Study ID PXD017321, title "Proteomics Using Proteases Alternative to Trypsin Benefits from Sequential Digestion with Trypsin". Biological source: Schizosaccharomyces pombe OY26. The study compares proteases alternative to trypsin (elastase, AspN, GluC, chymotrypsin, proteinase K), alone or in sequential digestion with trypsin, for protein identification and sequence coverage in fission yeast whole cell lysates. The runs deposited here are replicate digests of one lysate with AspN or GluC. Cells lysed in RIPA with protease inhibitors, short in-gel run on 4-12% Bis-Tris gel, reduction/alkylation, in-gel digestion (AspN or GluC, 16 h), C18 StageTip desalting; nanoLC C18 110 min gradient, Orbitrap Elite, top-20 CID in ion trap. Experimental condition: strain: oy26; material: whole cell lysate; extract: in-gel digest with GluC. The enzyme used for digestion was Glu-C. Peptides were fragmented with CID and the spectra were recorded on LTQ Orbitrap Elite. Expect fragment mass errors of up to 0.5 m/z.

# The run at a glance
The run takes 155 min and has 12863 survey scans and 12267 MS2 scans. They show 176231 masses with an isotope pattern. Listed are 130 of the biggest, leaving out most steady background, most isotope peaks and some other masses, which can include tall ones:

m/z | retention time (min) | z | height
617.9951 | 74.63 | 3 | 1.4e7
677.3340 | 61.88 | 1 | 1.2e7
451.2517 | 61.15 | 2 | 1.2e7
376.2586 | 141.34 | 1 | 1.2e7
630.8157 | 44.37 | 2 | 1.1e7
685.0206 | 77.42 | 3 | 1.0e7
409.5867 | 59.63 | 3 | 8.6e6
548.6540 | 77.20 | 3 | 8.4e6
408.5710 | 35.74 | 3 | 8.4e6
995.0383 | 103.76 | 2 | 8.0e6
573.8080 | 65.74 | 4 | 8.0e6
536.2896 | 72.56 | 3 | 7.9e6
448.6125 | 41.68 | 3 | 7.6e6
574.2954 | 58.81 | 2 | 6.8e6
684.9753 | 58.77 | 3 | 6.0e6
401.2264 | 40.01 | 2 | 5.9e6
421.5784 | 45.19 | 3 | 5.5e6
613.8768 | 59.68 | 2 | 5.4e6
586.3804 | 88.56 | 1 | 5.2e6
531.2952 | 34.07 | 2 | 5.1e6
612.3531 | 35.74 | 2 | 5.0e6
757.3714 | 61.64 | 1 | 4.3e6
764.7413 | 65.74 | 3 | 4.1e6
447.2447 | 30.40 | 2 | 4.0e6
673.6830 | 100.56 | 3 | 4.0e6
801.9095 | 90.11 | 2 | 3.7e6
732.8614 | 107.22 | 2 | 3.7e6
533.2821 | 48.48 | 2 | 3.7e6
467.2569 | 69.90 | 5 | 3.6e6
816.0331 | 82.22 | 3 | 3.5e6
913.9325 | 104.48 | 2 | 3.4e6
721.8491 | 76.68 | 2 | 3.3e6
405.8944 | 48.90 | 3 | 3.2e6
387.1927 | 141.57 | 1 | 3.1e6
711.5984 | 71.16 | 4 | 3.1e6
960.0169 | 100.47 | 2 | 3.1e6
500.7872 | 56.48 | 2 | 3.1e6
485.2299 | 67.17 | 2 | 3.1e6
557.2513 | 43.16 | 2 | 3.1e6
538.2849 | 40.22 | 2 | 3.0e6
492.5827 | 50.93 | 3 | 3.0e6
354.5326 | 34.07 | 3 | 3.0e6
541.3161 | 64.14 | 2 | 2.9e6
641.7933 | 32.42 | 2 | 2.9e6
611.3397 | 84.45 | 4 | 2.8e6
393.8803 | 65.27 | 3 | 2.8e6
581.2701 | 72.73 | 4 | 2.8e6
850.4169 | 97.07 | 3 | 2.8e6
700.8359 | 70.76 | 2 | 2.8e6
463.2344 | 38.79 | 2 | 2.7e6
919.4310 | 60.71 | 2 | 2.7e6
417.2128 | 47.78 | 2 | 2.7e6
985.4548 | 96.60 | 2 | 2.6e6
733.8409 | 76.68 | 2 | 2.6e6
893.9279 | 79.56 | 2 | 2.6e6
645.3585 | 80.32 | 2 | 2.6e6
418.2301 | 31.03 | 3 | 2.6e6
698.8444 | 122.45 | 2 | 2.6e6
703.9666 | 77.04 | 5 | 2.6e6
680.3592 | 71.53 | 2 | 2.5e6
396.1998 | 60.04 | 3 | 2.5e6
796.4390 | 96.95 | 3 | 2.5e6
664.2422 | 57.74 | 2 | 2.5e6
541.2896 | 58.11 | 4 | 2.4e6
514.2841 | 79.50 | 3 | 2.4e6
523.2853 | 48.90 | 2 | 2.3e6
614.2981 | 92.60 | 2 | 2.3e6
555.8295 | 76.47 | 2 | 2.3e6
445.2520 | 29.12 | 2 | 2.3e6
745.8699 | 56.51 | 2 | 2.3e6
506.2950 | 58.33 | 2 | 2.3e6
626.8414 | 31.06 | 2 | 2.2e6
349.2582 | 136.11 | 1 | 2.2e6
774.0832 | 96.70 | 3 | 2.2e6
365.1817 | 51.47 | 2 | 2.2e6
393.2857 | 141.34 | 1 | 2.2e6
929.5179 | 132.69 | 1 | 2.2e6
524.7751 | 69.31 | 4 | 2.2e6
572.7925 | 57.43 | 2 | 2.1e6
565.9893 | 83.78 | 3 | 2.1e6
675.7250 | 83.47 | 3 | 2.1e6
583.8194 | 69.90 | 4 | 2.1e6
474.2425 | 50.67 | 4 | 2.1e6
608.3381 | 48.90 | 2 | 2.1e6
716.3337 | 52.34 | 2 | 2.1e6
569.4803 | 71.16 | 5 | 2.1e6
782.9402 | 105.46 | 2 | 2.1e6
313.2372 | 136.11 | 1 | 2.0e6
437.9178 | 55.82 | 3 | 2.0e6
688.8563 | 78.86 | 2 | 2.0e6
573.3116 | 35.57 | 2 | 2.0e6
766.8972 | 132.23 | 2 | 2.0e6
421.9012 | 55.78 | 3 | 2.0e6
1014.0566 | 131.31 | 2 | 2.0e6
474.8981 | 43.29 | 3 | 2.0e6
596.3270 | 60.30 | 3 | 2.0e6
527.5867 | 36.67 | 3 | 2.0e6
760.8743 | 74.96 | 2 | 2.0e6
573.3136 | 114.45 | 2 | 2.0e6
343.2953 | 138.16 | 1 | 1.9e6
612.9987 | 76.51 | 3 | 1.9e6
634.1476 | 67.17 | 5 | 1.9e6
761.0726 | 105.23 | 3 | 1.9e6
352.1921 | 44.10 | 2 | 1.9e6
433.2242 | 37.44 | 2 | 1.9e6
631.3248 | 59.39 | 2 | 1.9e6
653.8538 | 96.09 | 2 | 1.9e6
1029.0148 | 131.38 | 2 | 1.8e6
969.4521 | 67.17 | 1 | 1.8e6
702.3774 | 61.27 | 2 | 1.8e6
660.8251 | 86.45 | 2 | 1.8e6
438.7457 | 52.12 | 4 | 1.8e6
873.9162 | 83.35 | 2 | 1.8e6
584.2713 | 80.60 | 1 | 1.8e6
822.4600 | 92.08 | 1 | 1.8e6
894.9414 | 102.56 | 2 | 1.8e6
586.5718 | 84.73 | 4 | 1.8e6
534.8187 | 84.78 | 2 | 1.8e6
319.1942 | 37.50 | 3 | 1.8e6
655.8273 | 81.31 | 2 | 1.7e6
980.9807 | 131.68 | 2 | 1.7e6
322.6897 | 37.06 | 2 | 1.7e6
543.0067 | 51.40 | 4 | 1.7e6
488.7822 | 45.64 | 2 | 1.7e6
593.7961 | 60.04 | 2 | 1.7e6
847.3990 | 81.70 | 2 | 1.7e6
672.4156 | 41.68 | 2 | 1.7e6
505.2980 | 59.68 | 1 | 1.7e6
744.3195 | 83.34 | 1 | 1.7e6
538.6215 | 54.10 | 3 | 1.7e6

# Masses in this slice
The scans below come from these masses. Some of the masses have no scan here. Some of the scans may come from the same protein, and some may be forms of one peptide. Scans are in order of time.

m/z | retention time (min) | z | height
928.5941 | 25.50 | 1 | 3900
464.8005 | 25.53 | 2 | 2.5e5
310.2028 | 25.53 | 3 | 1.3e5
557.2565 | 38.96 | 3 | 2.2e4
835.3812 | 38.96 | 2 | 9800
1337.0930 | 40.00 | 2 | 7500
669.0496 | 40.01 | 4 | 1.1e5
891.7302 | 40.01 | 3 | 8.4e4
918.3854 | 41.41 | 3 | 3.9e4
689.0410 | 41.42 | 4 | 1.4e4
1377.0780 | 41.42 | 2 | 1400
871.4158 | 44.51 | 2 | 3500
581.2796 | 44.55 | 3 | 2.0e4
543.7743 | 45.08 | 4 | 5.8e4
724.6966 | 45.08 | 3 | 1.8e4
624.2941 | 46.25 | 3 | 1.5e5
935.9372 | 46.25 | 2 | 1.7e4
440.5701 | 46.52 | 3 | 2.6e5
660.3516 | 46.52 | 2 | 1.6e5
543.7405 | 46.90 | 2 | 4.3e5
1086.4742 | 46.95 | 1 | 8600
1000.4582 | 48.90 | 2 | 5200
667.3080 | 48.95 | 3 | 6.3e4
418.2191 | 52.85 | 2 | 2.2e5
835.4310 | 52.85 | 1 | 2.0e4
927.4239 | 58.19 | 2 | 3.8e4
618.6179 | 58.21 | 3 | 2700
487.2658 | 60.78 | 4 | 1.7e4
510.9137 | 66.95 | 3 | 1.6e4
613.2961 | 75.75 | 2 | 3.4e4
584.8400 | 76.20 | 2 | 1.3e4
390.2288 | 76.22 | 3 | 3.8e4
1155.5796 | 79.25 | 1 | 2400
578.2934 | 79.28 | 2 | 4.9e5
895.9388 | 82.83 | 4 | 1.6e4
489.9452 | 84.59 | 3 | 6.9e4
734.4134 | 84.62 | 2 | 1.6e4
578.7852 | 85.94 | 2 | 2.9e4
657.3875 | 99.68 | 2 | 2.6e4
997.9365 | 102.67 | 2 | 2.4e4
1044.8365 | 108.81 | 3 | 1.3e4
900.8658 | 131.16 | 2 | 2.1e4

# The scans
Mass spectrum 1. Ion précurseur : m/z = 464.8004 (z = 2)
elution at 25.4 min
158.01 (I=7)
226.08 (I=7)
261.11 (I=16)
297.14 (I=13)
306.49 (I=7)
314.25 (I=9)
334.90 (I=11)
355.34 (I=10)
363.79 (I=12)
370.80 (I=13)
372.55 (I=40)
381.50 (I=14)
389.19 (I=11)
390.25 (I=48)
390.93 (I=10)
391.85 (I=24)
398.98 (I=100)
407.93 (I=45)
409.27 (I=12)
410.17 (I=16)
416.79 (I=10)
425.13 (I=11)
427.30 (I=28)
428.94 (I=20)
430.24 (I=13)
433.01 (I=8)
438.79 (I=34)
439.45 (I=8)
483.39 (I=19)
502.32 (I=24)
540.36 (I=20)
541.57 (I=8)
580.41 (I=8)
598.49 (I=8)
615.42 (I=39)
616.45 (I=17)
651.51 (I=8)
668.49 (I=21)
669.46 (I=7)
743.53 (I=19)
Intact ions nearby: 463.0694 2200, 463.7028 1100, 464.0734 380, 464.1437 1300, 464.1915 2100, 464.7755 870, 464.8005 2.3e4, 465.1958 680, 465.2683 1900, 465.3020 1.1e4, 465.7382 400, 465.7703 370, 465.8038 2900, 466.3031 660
Putative IDs:
- NAKILKKN, 99%
Peak identities:
261.11,y2
389.19,y3
502.32,y4
615.42,y5
743.53,y6
372.55,y6²⁺
407.93,y7²⁺
314.25,b3
427.30,b4
540.36,b5
668.49,b6
334.90,b6²⁺
398.98,b7²⁺
297.14,b3-NH3
409.27,b4-H2O
410.17,b4-NH3
651.51,b6-NH3
158.01,a2
616.45,y5 13C
669.46,b6 13C

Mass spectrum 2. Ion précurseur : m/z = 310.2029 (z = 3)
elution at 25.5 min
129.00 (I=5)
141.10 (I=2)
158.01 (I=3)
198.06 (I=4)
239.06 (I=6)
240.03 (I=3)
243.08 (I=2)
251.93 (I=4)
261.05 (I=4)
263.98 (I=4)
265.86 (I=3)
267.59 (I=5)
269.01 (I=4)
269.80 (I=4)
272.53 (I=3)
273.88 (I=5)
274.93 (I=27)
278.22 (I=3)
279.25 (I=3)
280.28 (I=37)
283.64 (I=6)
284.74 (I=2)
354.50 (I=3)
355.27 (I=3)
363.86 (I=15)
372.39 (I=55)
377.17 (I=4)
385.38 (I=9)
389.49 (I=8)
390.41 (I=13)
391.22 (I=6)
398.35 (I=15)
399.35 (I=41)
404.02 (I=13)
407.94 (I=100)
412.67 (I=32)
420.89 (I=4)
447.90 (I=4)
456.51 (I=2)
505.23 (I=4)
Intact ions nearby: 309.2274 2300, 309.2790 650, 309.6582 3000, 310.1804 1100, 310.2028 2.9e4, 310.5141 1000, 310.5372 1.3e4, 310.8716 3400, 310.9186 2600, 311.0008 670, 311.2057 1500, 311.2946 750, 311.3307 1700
The same neutral mass as scan 1, in a different charge state and at about the same time. Shared peaks include that scan's y3, y6²⁺ and y7²⁺.
Putative IDs:
- NAKILKKN, 99%
Peak identities:
389.49,y3
372.39,y6²⁺
407.94,y7²⁺

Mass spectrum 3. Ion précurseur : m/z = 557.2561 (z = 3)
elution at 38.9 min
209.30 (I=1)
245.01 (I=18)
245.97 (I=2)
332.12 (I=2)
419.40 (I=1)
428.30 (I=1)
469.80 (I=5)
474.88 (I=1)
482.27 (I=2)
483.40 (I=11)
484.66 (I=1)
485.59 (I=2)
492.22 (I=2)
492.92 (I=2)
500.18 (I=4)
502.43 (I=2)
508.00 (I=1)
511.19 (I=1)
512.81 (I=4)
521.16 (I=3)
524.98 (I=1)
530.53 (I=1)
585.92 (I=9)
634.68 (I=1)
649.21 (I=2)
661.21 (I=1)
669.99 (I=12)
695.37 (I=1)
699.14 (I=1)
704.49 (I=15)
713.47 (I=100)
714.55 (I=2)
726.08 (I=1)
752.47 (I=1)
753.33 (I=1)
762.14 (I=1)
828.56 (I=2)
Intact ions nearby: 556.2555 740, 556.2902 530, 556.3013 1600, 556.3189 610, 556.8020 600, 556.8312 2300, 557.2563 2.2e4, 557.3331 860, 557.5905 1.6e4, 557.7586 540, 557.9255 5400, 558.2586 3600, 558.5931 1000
Putative IDs:
- KKPAEGDEDAEPASPE, 99%
Peak identities:
245.01,y2
332.12,y3
500.18,y5
585.92,b11²⁺
669.99,b13²⁺
713.47,b14²⁺
482.27,y5-H2O
704.49,b14-H2O²⁺

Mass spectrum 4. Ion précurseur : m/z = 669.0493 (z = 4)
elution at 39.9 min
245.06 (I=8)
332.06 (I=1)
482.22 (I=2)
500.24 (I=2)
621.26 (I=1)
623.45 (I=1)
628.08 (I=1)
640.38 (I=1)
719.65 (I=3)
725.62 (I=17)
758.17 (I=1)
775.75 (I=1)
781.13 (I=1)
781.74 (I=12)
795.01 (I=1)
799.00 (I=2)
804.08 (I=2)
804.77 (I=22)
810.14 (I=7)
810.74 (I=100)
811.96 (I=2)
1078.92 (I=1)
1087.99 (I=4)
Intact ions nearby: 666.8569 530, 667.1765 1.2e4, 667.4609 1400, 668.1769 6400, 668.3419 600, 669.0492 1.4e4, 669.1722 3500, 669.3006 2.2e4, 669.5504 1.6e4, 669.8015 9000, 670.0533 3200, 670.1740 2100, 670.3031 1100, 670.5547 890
Putative IDs:
- NKSGASTNDEKKPAEGDEDAEPASPE, 60%
- other, 40%
Peak identities:
245.06,y2
500.24,y5
725.62,b21³⁺
781.74,b23³⁺
810.74,b24³⁺
799.00,b16-H2O²⁺
804.77,b24-NH3³⁺ or b24-H2O³⁺

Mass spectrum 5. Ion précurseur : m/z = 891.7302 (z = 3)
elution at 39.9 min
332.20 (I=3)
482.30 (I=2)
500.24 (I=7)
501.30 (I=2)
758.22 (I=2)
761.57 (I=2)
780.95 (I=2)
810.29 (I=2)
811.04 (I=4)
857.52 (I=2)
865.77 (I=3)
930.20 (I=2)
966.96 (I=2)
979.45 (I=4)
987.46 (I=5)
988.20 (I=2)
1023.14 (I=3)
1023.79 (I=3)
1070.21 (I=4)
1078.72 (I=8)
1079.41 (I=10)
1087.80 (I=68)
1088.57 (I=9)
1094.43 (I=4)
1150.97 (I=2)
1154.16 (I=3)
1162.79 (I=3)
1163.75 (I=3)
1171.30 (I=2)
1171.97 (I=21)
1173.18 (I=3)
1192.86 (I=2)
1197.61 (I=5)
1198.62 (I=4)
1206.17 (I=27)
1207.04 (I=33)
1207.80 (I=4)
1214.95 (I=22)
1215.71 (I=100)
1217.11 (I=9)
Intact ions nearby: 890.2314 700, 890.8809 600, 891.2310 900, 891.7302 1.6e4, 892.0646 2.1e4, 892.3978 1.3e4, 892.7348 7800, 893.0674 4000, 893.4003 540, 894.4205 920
Relative to scan 3, this peptide measures about 1003.42 Da heavier. Recurring here: that scan's y3 and y5. Moved by the same mass, divided by the ion's charge: scan 3's b11²⁺ to 1087.80 (b21²⁺ here), b13²⁺ to 1171.97 (b23²⁺ here), b14²⁺ to 1214.95 (b24²⁺ here).
Putative IDs:
- NKSGASTNDEKKPAEGDEDAEPASPE, 90%
Peak identities:
332.20,y3
500.24,y5
930.20,b18²⁺
1023.14,b20²⁺
1087.80,b21²⁺
1171.97,b23²⁺
1214.95,b24²⁺
1078.72,b21-H2O²⁺
1079.41,b21-NH3²⁺
1206.17,b24-H2O²⁺
501.30,y5 13C

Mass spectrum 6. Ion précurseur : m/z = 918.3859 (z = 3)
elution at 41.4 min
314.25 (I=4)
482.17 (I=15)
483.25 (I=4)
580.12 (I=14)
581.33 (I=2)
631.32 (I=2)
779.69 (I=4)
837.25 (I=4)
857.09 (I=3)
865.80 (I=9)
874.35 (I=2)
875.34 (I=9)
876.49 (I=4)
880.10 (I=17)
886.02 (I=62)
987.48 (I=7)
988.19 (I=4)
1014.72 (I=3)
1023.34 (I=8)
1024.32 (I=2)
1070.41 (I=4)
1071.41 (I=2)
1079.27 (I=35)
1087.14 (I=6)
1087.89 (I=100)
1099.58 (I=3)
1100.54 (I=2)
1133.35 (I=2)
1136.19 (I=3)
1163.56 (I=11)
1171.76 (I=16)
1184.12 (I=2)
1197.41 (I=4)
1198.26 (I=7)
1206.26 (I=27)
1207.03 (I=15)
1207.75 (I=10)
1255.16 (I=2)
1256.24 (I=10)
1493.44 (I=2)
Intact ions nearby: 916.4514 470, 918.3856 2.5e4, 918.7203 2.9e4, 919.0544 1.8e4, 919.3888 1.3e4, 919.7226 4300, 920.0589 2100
Compared with scan 5, the neutral mass is about 79.97 Da heavier. Shared peaks include scan 5's b21²⁺ and b23²⁺. Shifted by that mass: that scan's y5 to 580.12.
Putative IDs:
- NKSGASTNDEKKPAEGDEDAEPAS[+79.9663]PE, 95%
Peak identities:
580.12,y5
1493.44,y14
1184.12,y22²⁺
1256.24,y24²⁺
779.69,b15²⁺
865.80,b17²⁺
1087.89,b21²⁺
1136.19,b22²⁺
1171.76,b23²⁺
314.25,y3-H3PO4
482.17,y5-H3PO4
1099.58,y21-H3PO4²⁺
1163.56,y23-H3PO4²⁺
1079.27,b21-NH3²⁺
1206.26,b24-H3PO4²⁺
875.34,b9 or y16²⁺
886.02,parent-H3PO4³⁺

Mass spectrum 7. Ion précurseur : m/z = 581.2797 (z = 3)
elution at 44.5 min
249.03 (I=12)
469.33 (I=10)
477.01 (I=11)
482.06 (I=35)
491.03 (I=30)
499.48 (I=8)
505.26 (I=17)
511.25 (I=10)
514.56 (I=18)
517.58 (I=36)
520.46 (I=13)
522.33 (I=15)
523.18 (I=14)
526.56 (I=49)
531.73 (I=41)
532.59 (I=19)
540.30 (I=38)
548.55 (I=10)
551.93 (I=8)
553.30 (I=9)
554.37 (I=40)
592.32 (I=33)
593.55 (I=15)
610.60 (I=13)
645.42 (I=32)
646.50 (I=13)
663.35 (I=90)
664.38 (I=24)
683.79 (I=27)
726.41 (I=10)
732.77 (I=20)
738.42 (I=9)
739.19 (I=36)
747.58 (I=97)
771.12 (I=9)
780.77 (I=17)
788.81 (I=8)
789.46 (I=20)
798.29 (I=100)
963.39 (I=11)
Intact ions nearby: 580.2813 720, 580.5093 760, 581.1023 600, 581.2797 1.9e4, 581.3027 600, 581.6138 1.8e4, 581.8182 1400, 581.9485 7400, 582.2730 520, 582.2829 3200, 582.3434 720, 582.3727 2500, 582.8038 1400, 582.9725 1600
Putative IDs:
- QKSSFASEDVASKQTE, 90%
Peak identities:
249.03,y2
505.26,y4
592.32,y5
663.35,y6
491.03,b9²⁺
540.30,b10²⁺
683.79,b13²⁺
747.58,b14²⁺
798.29,b15²⁺
738.42,b14-H2O²⁺
664.38,y6 13C

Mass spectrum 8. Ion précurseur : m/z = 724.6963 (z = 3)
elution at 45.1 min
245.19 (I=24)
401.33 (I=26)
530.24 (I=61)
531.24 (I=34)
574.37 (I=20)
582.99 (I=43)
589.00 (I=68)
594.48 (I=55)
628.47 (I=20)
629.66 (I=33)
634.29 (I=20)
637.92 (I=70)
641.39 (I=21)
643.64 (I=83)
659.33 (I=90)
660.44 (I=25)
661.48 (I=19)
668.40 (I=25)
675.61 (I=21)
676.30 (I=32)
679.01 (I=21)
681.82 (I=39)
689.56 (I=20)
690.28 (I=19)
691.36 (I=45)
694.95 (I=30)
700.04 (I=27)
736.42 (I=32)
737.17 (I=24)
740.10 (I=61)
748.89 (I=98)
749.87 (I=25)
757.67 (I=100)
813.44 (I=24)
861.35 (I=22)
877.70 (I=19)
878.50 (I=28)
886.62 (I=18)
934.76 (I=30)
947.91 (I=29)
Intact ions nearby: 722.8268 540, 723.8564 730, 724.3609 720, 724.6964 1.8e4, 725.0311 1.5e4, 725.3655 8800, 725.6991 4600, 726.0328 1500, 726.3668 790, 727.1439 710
Putative IDs:
- [+42.0106]-SGGLSRRRVAAASSDEERPE, 90%
Peak identities:
245.19,y2
401.33,y3
530.24,y4
659.33,y5
861.35,y7
681.82,y19³⁺
757.67,b15²⁺
886.62,b17²⁺
641.39,y5-H2O
877.70,b17-H2O²⁺
643.64,b18³⁺ or y17³⁺
700.04,b14²⁺ or y13-H2O²⁺
660.44,y5 13C

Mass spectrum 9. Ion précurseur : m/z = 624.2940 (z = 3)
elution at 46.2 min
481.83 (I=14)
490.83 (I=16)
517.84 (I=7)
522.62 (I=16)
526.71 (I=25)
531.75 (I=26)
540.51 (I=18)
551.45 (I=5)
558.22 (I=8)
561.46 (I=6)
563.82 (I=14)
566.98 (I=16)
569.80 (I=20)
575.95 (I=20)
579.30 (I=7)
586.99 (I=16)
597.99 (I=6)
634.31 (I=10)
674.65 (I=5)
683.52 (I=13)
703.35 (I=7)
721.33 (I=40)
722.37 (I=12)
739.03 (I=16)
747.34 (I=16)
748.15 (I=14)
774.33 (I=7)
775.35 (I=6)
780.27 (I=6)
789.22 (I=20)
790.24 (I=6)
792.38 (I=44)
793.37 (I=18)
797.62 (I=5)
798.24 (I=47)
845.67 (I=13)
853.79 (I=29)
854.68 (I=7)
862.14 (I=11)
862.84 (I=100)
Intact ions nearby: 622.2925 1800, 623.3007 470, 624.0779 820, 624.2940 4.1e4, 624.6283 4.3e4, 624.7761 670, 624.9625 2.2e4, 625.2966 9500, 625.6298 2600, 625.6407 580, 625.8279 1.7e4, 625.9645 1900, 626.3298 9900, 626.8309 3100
Against scan 7, the neutral mass is about 129.04 Da heavier. Shared peaks include that scan's b9²⁺, b10²⁺, b13²⁺, b14²⁺ and b15²⁺. Shifted by that mass: that scan's y4 to 634.31 (y5 here), y5 to 721.33 (y6 here), y6 to 792.38 (y7 here).
Putative IDs:
- QKSSFASEDVASKQTEE, 99%
Peak identities:
634.31,y5
721.33,y6
792.38,y7
490.83,b9²⁺
540.51,b10²⁺
683.52,b13²⁺
747.34,b14²⁺
798.24,b15²⁺
862.84,b16²⁺
703.35,y6-H2O
774.33,y7-H2O
481.83,b9-H2O²⁺
566.98,b11-H2O²⁺
722.37,y6 13C
793.37,y7 13C

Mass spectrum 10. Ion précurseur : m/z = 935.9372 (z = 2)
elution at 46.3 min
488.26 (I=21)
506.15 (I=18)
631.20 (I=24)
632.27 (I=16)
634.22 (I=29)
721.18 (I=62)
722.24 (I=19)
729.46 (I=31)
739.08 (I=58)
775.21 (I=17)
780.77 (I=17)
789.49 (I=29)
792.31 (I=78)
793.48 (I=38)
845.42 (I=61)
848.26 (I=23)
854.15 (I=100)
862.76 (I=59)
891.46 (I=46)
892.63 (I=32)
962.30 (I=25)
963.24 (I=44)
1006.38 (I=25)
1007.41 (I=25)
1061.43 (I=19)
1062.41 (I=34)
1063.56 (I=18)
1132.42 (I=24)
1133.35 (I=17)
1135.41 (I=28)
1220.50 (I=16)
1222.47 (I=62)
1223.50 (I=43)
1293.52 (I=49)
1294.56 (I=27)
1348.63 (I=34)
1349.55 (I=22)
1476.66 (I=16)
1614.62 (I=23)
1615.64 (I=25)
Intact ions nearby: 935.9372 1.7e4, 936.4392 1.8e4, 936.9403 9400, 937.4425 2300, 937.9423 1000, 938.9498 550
The same neutral mass as scan 9, in a different charge state and at about the same time. Shared peaks include scan 9's y5, y6 and y7.
Putative IDs:
- QKSSFASEDVASKQTEE, 99%
Peak identities:
506.15,y4
634.22,y5
721.18,y6
792.31,y7
891.46,y8
1006.38,y9
1135.41,y10
1222.47,y11
1293.52,y12
1614.62,y15
775.21,y7-NH3
631.20,b6-H2O
848.26,b8-NH3
962.30,b9-H2O
1061.43,b10-H2O
1062.41,b10-NH3
1132.42,b11-H2O
1220.50,b12-NH3
1476.66,b14-NH3
722.24,y6 13C
793.48,y7 13C
892.63,y8 13C
1063.56,b10-NH3 13C
1133.35,b11-H2O 13C
1223.50,y11 13C
1294.56,y12 13C
1615.64,y15 13C

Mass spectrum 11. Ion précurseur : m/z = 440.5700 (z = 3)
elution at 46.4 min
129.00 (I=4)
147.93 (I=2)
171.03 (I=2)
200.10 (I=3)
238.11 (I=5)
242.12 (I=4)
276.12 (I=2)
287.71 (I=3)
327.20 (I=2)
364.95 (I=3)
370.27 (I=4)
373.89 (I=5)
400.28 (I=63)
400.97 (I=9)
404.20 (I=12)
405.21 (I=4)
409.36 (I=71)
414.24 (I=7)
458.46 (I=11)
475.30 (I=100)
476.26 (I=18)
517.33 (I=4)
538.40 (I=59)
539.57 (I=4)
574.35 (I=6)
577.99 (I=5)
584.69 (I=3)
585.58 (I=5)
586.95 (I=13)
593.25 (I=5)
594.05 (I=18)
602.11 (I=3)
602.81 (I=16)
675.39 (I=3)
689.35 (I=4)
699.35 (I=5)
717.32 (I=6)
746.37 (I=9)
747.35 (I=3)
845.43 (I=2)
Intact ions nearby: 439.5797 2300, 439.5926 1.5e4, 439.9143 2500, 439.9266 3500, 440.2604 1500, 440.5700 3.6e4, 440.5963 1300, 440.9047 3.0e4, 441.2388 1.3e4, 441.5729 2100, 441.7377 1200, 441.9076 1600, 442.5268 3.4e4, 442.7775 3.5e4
Putative IDs:
- AKAVFGDGVAKQE, 99%
Peak identities:
147.93,y1
276.12,y2
404.20,y3
475.30,y4
238.11,y4²⁺
200.10,b2
370.27,b4
517.33,b5
689.35,b7
845.43,b9
586.95,b12²⁺
414.24,b9-H2O²⁺
746.37,y7 or b8
405.21,y3 13C
476.26,y4 13C

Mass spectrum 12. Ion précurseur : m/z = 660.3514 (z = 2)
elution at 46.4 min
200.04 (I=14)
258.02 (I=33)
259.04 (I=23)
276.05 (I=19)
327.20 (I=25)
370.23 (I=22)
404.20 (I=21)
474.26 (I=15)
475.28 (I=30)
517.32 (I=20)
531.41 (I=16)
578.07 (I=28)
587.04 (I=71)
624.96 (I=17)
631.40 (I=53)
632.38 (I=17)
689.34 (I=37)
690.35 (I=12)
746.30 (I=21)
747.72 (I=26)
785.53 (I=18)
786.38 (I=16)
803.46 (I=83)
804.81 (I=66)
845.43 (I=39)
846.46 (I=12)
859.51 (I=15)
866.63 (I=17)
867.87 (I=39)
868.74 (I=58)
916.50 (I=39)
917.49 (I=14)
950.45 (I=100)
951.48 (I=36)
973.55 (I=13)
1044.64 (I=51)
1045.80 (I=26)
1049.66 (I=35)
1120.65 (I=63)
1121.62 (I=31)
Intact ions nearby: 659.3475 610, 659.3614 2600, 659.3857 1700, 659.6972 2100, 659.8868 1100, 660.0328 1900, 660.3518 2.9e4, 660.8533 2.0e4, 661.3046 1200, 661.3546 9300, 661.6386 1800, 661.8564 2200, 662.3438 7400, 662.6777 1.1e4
The same neutral mass as scan 11, in a different charge state and at about the same time. Shared peaks include that scan's b4, b5, b7, b9, b12²⁺, y2, y3 and y4.
Putative IDs:
- AKAVFGDGVAKQE, 99%
Peak identities:
276.05,y2
404.20,y3
475.28,y4
631.40,y6
803.46,y8
950.45,y9
1049.66,y10
1120.65,y11
624.96,y12²⁺
200.04,b2
370.23,b4
517.32,b5
689.34,b7
845.43,b9
916.50,b10
1044.64,b11
587.04,b12²⁺
746.30,y7 or b8
632.38,y6 13C
690.35,b7 13C
846.46,b9 13C
917.49,b10 13C
951.48,y9 13C
1045.80,b11 13C
1121.62,y11 13C

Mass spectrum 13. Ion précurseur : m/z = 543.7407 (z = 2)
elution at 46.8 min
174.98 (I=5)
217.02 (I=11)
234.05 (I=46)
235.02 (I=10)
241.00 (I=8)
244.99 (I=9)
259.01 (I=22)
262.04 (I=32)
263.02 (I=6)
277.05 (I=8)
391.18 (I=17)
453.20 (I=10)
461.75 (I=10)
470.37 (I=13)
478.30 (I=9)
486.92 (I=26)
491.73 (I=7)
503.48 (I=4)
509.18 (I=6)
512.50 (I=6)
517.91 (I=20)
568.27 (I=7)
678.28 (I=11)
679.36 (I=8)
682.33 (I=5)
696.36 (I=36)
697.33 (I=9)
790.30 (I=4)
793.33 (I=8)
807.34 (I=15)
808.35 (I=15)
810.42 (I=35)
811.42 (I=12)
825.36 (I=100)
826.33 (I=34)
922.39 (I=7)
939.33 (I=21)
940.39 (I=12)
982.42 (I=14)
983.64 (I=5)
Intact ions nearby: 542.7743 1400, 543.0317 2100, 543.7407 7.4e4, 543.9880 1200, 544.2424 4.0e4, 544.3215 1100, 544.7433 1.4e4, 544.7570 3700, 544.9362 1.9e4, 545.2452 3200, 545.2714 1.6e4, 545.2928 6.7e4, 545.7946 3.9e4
Putative IDs:
- NFEKYQEE, 99%
Peak identities:
277.05,y2
568.27,y4
696.36,y5
825.36,y6
486.92,y7²⁺
262.04,b2
391.18,b3
682.33,b5
810.42,b6
939.33,b7
470.37,b7²⁺
259.01,y2-H2O
678.28,y5-H2O
807.34,y6-H2O
244.99,b2-NH3
793.33,b6-NH3
922.39,b7-NH3
234.05,a2
697.33,y5 13C
811.42,b6 13C
826.33,y6 13C
940.39,b7 13C

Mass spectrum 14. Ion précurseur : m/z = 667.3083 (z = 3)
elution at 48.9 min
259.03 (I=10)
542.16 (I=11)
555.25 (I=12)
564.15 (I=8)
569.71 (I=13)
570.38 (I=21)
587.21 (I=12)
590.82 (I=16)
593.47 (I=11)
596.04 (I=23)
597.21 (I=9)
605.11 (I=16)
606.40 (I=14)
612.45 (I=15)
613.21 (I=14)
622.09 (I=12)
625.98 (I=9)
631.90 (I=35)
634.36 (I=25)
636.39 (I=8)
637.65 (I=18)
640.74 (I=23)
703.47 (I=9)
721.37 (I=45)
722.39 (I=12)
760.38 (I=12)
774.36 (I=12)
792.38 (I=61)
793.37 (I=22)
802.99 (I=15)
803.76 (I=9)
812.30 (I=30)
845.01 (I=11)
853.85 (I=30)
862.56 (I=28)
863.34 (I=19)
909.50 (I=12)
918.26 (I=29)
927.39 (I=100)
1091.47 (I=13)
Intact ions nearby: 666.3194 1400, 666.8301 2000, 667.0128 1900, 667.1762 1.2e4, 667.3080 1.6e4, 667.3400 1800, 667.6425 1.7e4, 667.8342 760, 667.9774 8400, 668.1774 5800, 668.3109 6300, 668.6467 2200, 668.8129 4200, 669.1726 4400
Relative to scan 9, this peptide measures about 129.04 Da heavier. The peaks in common include that scan's y5, y6 and y7. Moved by the same mass, divided by the ion's charge: scan 9's b9²⁺ to 555.25 (b10²⁺ here), b10²⁺ to 605.11 (b11²⁺ here), b14²⁺ to 812.30 (b15²⁺ here), b15²⁺ to 862.56 (b16²⁺ here), b16²⁺ to 927.39 (b17²⁺ here).
Putative IDs:
- EQKSSFASEDVASKQTEE, 90%
Peak identities:
634.36,y5
721.37,y6
792.38,y7
555.25,b10²⁺
605.11,b11²⁺
640.74,b12²⁺
812.30,b15²⁺
862.56,b16²⁺
927.39,b17²⁺
259.03,y2-H2O
774.36,y7-H2O
760.38,b7-H2O
1091.47,b10-H2O
596.04,b11-H2O²⁺
802.99,b15-H2O²⁺
853.85,b16-H2O²⁺ or b16-NH3²⁺
722.39,y6 13C
793.37,y7 13C

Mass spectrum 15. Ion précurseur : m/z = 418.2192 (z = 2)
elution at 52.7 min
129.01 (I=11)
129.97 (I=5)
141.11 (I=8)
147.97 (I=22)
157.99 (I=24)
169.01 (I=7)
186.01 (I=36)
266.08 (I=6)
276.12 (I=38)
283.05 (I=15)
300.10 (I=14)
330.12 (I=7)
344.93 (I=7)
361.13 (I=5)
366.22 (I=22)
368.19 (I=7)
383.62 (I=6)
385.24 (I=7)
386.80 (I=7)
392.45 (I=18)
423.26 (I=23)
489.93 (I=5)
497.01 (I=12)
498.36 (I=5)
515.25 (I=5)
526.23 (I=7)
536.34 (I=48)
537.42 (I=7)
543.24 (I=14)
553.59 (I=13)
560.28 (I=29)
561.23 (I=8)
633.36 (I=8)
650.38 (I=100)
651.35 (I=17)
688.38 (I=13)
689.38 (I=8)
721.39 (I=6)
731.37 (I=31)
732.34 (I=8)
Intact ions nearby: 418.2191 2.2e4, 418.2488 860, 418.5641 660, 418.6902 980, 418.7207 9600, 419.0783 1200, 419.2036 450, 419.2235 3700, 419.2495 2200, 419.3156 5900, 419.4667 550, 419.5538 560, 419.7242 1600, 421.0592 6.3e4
Putative IDs:
- NANLFKE, 99%
Peak identities:
147.97,y1
276.12,y2
423.26,y3
536.34,y4
650.38,y5
721.39,y6
361.13,y6²⁺
186.01,b2
300.10,b3
560.28,b5
688.38,b6
633.36,y5-NH3
169.01,b2-NH3
283.05,b3-NH3
543.24,b5-NH3
157.99,a2
385.24,a4
537.42,y4 13C
561.23,b5 13C
651.35,y5 13C

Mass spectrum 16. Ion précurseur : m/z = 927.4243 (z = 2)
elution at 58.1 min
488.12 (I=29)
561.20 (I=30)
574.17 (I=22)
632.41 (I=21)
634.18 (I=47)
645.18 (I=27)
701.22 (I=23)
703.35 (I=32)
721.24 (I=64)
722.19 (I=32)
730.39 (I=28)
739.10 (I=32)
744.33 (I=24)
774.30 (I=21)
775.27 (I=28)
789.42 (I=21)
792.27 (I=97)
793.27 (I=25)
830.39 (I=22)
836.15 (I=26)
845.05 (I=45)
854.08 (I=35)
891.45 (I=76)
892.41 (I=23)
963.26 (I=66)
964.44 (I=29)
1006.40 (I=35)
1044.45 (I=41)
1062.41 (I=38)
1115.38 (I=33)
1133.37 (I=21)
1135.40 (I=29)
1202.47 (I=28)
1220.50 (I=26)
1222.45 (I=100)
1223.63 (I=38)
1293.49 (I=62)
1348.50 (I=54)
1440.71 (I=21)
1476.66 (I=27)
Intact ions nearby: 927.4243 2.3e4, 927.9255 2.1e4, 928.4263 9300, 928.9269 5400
Relative to scan 10, the neutral mass is about 17.03 Da lighter. Recurring here: scan 10's y5, y6, y7, y8, y9, y10, y11 and y12.
Putative IDs:
- [-17.0265]-QKSSFASEDVASKQTEE, 99%
Peak identities:
634.18,y5
721.24,y6
792.27,y7
891.45,y8
1006.40,y9
1135.40,y10
1222.45,y11
1293.49,y12
1440.71,y13
561.20,b5
632.41,b6
963.26,b9
1062.41,b10
1133.37,b11
1220.50,b12
1348.50,b13
1476.66,b14
789.42,b15²⁺
854.08,b16²⁺
488.12,y4-H2O
774.30,y7-H2O
775.27,y7-NH3
701.22,b7-H2O
830.39,b8-H2O
1115.38,b11-H2O
1202.47,b12-H2O
722.19,y6 13C
793.27,y7 13C
892.41,y8 13C
964.44,b9 13C
1223.63,y11 13C

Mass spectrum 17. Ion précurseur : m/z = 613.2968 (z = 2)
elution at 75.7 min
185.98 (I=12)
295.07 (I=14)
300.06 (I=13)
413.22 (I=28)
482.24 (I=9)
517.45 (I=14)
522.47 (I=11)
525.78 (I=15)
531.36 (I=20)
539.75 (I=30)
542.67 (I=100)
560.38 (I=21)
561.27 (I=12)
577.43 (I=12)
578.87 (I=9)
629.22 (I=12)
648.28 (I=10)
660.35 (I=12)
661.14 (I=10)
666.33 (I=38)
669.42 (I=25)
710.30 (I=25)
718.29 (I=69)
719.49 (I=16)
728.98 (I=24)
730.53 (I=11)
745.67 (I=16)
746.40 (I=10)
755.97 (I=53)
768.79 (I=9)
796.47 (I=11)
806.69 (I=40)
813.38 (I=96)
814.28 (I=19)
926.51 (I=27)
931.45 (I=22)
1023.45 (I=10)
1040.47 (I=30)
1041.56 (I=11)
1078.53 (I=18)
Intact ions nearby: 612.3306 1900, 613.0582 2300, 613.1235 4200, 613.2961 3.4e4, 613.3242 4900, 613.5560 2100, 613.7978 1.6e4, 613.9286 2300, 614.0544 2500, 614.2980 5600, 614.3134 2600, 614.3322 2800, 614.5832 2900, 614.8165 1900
Against scan 15, this peptide measures about 390.16 Da heavier. The peaks in common include that scan's b2, b3 and b5. Shifted by that mass: that scan's b6 to 1078.53 (b9 here), y2 to 666.33 (y5 here), y3 to 813.38 (y6 here), y4 to 926.51 (y7 here), y5 to 1040.47 (y8 here).
Putative IDs:
- NANLFKENFE, 99%
Peak identities:
295.07,y2
666.33,y5
813.38,y6
926.51,y7
1040.47,y8
185.98,b2
300.06,b3
413.22,b4
560.38,b5
931.45,b8
1078.53,b9
539.75,b9²⁺
648.28,y5-H2O
1023.45,y8-NH3
660.35,a6
814.28,y6 13C
1041.56,y8 13C

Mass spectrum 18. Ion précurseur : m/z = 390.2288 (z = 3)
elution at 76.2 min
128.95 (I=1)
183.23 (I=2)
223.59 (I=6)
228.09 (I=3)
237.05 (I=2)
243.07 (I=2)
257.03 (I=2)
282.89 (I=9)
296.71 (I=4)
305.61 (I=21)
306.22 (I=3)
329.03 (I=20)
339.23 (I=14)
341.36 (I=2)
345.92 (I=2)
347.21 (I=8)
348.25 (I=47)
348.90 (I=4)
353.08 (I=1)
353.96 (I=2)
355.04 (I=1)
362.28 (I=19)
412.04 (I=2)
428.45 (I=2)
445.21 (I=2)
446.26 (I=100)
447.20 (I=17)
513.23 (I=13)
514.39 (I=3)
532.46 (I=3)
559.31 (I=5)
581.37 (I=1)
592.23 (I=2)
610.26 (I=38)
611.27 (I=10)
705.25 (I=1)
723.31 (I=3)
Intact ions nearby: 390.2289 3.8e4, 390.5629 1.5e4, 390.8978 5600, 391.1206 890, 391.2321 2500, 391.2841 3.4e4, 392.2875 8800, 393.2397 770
Putative IDs:
- VHFEPIVKLS, 99%
Peak identities:
347.21,y3
446.26,y4
223.59,y4²⁺
559.31,y5
329.03,y6²⁺
237.05,b2
513.23,b4
257.03,b4²⁺
610.26,b5
305.61,b5²⁺
723.31,b6
362.28,b6²⁺
532.46,b9²⁺
296.71,b5-H2O²⁺
447.20,y4 13C
514.39,b4 13C
611.27,b5 13C

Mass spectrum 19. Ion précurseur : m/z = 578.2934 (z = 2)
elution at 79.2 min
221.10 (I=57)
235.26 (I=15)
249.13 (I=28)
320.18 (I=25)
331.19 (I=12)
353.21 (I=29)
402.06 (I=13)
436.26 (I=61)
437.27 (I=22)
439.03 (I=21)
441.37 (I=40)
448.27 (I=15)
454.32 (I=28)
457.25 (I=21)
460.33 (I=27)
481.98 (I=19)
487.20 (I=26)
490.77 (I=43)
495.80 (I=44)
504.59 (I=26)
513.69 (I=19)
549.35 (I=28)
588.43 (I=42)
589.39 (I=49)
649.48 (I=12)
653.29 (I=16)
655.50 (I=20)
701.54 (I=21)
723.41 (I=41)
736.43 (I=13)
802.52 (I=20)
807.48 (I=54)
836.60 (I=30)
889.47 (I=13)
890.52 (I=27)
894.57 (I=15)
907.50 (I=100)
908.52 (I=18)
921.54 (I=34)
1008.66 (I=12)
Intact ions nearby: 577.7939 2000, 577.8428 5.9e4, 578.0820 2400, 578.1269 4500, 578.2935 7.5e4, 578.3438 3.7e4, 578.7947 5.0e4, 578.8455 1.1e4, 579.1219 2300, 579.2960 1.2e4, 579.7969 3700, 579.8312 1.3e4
Putative IDs:
- TFAIRFANSE, 99%
Peak identities:
235.26,y2
723.41,y6
836.60,y7
907.50,y8
454.32,y8²⁺
249.13,b2
320.18,b3
589.39,b5
736.43,b6
807.48,b7
921.54,b8
1008.66,b9
331.19,y3-H2O
353.21,y6-H2O²⁺
889.47,y8-H2O
890.52,y8-NH3
221.10,a2
908.52,y8 13C

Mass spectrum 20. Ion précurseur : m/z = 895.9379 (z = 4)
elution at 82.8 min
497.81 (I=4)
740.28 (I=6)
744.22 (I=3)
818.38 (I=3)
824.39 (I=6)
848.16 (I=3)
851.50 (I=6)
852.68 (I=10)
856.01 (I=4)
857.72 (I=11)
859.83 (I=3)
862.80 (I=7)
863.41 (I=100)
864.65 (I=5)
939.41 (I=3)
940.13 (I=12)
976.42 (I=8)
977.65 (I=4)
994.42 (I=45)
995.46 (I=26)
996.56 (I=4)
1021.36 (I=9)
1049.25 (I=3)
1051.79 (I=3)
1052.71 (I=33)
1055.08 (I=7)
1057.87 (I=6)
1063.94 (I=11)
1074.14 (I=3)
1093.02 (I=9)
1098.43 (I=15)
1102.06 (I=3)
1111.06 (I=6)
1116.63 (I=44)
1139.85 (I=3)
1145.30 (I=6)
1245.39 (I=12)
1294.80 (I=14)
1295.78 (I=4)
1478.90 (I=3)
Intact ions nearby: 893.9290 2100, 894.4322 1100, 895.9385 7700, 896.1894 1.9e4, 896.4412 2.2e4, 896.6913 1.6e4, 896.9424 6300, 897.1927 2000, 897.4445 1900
Putative IDs:
- GTSFPGLPYHSSKGNLYAPQPSSNVPTKFTGGASE, 90%
Peak identities:
994.42,y10
497.81,y10²⁺
1294.80,y13
1478.90,y15
852.68,y17²⁺
1063.94,y31³⁺
863.41,b25³⁺
1093.02,b32³⁺
1116.63,b33³⁺
976.42,y10-H2O
995.46,y10 13C
1295.78,y13 13C

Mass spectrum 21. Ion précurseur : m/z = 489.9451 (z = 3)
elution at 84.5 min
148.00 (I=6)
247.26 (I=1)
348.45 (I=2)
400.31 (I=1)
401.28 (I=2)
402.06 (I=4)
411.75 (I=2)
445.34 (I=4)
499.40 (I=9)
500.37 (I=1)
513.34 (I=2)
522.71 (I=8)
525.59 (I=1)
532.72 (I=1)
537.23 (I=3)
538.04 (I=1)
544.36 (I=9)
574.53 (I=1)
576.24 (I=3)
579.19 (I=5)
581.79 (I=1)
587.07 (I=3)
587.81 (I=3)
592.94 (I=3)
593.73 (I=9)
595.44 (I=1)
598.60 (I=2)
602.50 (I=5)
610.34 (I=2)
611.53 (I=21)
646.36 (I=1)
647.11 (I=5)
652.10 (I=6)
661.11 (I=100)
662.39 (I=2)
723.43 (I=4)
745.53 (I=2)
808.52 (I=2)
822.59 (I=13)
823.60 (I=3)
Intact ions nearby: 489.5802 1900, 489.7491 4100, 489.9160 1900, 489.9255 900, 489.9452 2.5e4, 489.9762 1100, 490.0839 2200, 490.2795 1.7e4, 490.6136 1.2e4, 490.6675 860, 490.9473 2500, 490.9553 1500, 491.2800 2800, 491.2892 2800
Compared with scan 18, the neutral mass is about 299.15 Da heavier. The peaks in common include that scan's b4, b5 and b6. Moved by the same mass: that scan's y4 to 745.53 (y7 here).
Putative IDs:
- VHFEPIVKLSAVE, 99%
Peak identities:
148.00,y1
745.53,y7
513.34,b4
610.34,b5
723.43,b6
822.59,b7
611.53,b11²⁺
661.11,b12²⁺
602.50,b11-H2O²⁺
652.10,b12-H2O²⁺
823.60,b7 13C

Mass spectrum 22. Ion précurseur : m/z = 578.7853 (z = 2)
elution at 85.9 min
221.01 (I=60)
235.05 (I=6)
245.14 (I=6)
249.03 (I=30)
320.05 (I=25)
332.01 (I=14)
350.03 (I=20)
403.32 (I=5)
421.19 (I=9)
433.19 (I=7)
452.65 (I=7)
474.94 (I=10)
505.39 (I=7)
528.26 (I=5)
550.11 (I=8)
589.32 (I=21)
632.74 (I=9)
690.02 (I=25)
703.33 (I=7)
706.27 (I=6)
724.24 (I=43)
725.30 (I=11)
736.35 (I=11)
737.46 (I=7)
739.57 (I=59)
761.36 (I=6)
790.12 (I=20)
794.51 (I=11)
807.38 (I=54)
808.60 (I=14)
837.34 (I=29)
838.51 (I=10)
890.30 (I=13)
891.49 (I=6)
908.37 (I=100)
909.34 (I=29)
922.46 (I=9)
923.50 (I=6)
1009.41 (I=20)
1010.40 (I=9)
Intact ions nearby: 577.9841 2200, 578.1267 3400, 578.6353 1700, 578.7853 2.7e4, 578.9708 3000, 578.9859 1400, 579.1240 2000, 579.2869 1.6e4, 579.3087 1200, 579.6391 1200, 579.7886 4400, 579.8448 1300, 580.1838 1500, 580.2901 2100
Compared with scan 19, this peptide measures about 0.98 Da heavier. Recurring here: that scan's b2, b3, b5, b6, b7 and y2.
Putative IDs:
- TFAIRFAN[+0.9840]SE, 99%
Peak identities:
235.05,y2
350.03,y3
421.19,y4
724.24,y6
837.34,y7
908.37,y8
528.26,y9²⁺
249.03,b2
320.05,b3
433.19,b4
589.32,b5
736.35,b6
807.38,b7
922.46,b8
1009.41,b9
505.39,b9²⁺
332.01,y3-H2O
550.11,y5-H2O
706.27,y6-H2O
890.30,y8-H2O
221.01,a2
725.30,y6 13C
838.51,y7 13C
891.49,y8-H2O 13C
909.34,y8 13C
923.50,b8 13C
1010.40,b9 13C

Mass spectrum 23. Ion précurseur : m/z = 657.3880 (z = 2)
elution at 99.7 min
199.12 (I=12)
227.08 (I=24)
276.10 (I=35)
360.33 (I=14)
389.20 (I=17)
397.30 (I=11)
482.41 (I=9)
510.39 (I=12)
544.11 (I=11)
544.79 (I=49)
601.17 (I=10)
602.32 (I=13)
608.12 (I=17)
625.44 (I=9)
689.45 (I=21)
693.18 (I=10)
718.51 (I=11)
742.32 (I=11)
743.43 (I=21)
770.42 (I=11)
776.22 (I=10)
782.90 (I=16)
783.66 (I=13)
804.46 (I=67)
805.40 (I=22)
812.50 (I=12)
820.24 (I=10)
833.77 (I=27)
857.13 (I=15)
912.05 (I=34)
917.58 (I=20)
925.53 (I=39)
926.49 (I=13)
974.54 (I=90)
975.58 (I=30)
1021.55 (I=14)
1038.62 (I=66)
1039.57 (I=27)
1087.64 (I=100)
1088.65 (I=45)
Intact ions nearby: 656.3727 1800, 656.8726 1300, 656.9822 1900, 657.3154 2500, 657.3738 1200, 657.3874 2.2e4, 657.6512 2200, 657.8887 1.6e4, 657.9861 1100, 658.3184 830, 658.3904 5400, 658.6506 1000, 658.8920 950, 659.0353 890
Putative IDs:
- ILLGLDSNVLKE, 99%
Peak identities:
276.10,y2
389.20,y3
602.32,y5
689.45,y6
804.46,y7
917.58,y8
974.54,y9
1087.64,y10
544.79,y10²⁺
227.08,b2
397.30,b4
510.39,b5
625.44,b6
925.53,b9
1038.62,b10
1021.55,b10-NH3
199.12,a2
482.41,a5
805.40,y7 13C
926.49,b9 13C
975.58,y9 13C
1039.57,b10 13C
1088.65,y10 13C

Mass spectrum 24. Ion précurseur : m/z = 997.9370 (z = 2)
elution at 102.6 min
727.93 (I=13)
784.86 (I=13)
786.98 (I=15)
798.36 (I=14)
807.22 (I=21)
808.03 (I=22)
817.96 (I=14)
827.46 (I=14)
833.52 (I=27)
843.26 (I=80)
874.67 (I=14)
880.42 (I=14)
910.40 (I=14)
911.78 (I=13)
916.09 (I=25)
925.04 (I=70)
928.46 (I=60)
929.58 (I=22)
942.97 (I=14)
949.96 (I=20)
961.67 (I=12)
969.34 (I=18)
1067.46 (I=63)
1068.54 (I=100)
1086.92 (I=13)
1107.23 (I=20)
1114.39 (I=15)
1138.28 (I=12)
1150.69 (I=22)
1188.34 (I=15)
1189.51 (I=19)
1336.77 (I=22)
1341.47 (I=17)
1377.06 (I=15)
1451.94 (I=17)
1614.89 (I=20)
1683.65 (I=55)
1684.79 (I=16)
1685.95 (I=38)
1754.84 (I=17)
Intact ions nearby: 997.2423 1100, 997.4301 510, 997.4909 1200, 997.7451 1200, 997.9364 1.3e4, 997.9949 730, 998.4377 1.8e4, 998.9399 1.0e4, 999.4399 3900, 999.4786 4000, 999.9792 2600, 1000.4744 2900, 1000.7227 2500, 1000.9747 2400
Putative IDs:
- VAAAPSSQDTPYFDYAYE, 60%
- other, 40%
Peak identities:
807.22,y6
1067.46,y8
827.46,b9
928.46,b10
1684.79,b16
910.40,b10-H2O
929.58,b10 13C

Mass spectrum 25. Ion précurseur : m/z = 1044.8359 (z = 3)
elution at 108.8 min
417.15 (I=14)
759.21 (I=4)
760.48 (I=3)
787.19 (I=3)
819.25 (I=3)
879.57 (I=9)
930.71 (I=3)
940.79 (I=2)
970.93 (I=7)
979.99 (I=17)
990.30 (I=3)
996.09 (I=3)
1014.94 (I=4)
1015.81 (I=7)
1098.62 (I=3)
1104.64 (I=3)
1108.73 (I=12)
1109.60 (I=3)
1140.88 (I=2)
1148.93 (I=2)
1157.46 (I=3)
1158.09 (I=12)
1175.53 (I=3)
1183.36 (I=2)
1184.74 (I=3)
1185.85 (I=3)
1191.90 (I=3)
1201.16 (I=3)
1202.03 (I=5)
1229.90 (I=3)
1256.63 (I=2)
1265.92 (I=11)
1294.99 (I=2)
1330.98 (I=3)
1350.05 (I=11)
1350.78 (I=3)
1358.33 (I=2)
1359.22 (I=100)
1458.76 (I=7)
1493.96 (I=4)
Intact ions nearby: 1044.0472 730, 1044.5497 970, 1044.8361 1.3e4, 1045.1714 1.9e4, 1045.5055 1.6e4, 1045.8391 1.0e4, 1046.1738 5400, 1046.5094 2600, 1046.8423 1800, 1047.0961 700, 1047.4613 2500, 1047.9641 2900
Putative IDs:
- MKLTPNVGSDRSWVWTVAADVSEGEPTAE, 90%
Peak identities:
417.15,y4
819.25,y8
1104.64,y11
1175.53,y12
879.57,b15²⁺
979.99,b17²⁺
1014.94,b18²⁺
1201.16,b22²⁺
1265.92,b23²⁺
1350.05,b25-H2O²⁺ or b25-NH3²⁺

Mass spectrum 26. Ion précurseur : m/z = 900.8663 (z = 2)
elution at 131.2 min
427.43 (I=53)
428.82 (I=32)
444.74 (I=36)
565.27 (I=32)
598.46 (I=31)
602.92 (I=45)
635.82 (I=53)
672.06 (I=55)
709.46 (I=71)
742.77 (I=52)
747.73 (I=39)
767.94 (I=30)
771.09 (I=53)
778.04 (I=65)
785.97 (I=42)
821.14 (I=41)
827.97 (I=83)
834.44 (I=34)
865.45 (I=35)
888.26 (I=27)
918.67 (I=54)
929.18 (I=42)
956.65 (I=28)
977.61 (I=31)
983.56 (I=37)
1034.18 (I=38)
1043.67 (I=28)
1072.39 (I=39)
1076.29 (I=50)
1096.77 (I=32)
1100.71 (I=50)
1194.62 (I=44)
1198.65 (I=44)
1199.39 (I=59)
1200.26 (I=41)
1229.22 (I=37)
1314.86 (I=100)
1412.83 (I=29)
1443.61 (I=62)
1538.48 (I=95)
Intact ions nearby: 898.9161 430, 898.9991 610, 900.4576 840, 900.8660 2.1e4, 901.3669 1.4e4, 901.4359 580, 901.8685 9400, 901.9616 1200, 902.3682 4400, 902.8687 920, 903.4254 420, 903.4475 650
Putative IDs: unknown

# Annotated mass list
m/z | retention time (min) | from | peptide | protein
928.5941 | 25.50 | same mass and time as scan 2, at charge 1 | NAKILKKN | sbp1
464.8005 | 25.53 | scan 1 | NAKILKKN | sbp1
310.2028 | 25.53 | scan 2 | NAKILKKN | sbp1
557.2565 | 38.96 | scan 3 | KKPAEGDEDAEPASPE | sbp1
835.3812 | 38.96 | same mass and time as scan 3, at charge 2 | KKPAEGDEDAEPASPE | sbp1
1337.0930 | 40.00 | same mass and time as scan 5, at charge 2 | NKSGASTNDEKKPAEGDEDAEPASPE | sbp1
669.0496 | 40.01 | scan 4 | NKSGASTNDEKKPAEGDEDAEPASPE (uncertain) | sbp1, if the peptide is right
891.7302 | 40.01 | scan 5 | NKSGASTNDEKKPAEGDEDAEPASPE | sbp1
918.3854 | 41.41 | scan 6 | NKSGASTNDEKKPAEGDEDAEPAS[+79.9663]PE | sbp1
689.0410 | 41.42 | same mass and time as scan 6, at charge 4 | NKSGASTNDEKKPAEGDEDAEPAS[+79.9663]PE | sbp1
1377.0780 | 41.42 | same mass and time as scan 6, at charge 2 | NKSGASTNDEKKPAEGDEDAEPAS[+79.9663]PE | sbp1
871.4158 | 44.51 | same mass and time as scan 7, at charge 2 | QKSSFASEDVASKQTE | sbp1
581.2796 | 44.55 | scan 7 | QKSSFASEDVASKQTE | sbp1
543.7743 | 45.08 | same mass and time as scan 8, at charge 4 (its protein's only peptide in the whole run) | [+42.0106]-SGGLSRRRVAAASSDEERPE | vps74 (rests on one peptide)
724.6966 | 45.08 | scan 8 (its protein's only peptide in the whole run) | [+42.0106]-SGGLSRRRVAAASSDEERPE | vps74 (rests on one peptide)
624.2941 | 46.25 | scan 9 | QKSSFASEDVASKQTEE | sbp1
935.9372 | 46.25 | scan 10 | QKSSFASEDVASKQTEE | sbp1
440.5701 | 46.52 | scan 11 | AKAVFGDGVAKQE | sbp1
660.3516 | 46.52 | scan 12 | AKAVFGDGVAKQE | sbp1
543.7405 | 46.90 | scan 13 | NFEKYQEE | sbp1
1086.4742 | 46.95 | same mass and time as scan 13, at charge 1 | NFEKYQEE | sbp1
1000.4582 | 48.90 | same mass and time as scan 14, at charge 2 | EQKSSFASEDVASKQTEE | sbp1
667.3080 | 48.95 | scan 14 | EQKSSFASEDVASKQTEE | sbp1
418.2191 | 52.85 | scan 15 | NANLFKE | sbp1
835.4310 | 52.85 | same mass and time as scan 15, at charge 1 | NANLFKE | sbp1
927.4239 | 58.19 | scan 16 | [-17.0265]-QKSSFASEDVASKQTEE | sbp1
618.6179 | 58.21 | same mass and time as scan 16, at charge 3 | [-17.0265]-QKSSFASEDVASKQTEE | sbp1
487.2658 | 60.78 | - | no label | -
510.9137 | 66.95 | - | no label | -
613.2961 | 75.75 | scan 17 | NANLFKENFE | sbp1
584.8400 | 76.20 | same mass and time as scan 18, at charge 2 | VHFEPIVKLS | sbp1
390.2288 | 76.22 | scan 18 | VHFEPIVKLS | sbp1
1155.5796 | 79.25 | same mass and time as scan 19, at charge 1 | TFAIRFANSE | sbp1
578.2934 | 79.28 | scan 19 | TFAIRFANSE | sbp1
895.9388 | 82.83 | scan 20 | GTSFPGLPYHSSKGNLYAPQPSSNVPTKFTGGASE | pob1
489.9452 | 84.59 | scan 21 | VHFEPIVKLSAVE | sbp1
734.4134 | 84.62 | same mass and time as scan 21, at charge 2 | VHFEPIVKLSAVE | sbp1
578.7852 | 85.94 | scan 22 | TFAIRFAN[+0.9840]SE | sbp1
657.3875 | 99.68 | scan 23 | ILLGLDSNVLKE | pob1
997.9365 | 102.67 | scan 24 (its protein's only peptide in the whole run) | VAAAPSSQDTPYFDYAYE (uncertain) | ada1, if the peptide is right (rests on one peptide)
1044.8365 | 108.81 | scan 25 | MKLTPNVGSDRSWVWTVAADVSEGEPTAE | sbp1
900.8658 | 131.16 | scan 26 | no label | -

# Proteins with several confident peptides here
- Scans 1, 2, 3, 5, 6, 7, 9, 10, 11, 12, 13, 14, 15, 16, 17, 18, 19, 21, 22 and 25: 14 peptides of Ran-specific GTPase-activating protein 1 (sbp1, Q09717). These scans cover residues 16-85 and 154-215 of its 215 residues. Scan 4 may belong here too.
- Scans 20 and 23: 2 peptides of Protein pob1 (pob1, O74653). These scans cover residues 280-291 and 473-507 of its 871 residues.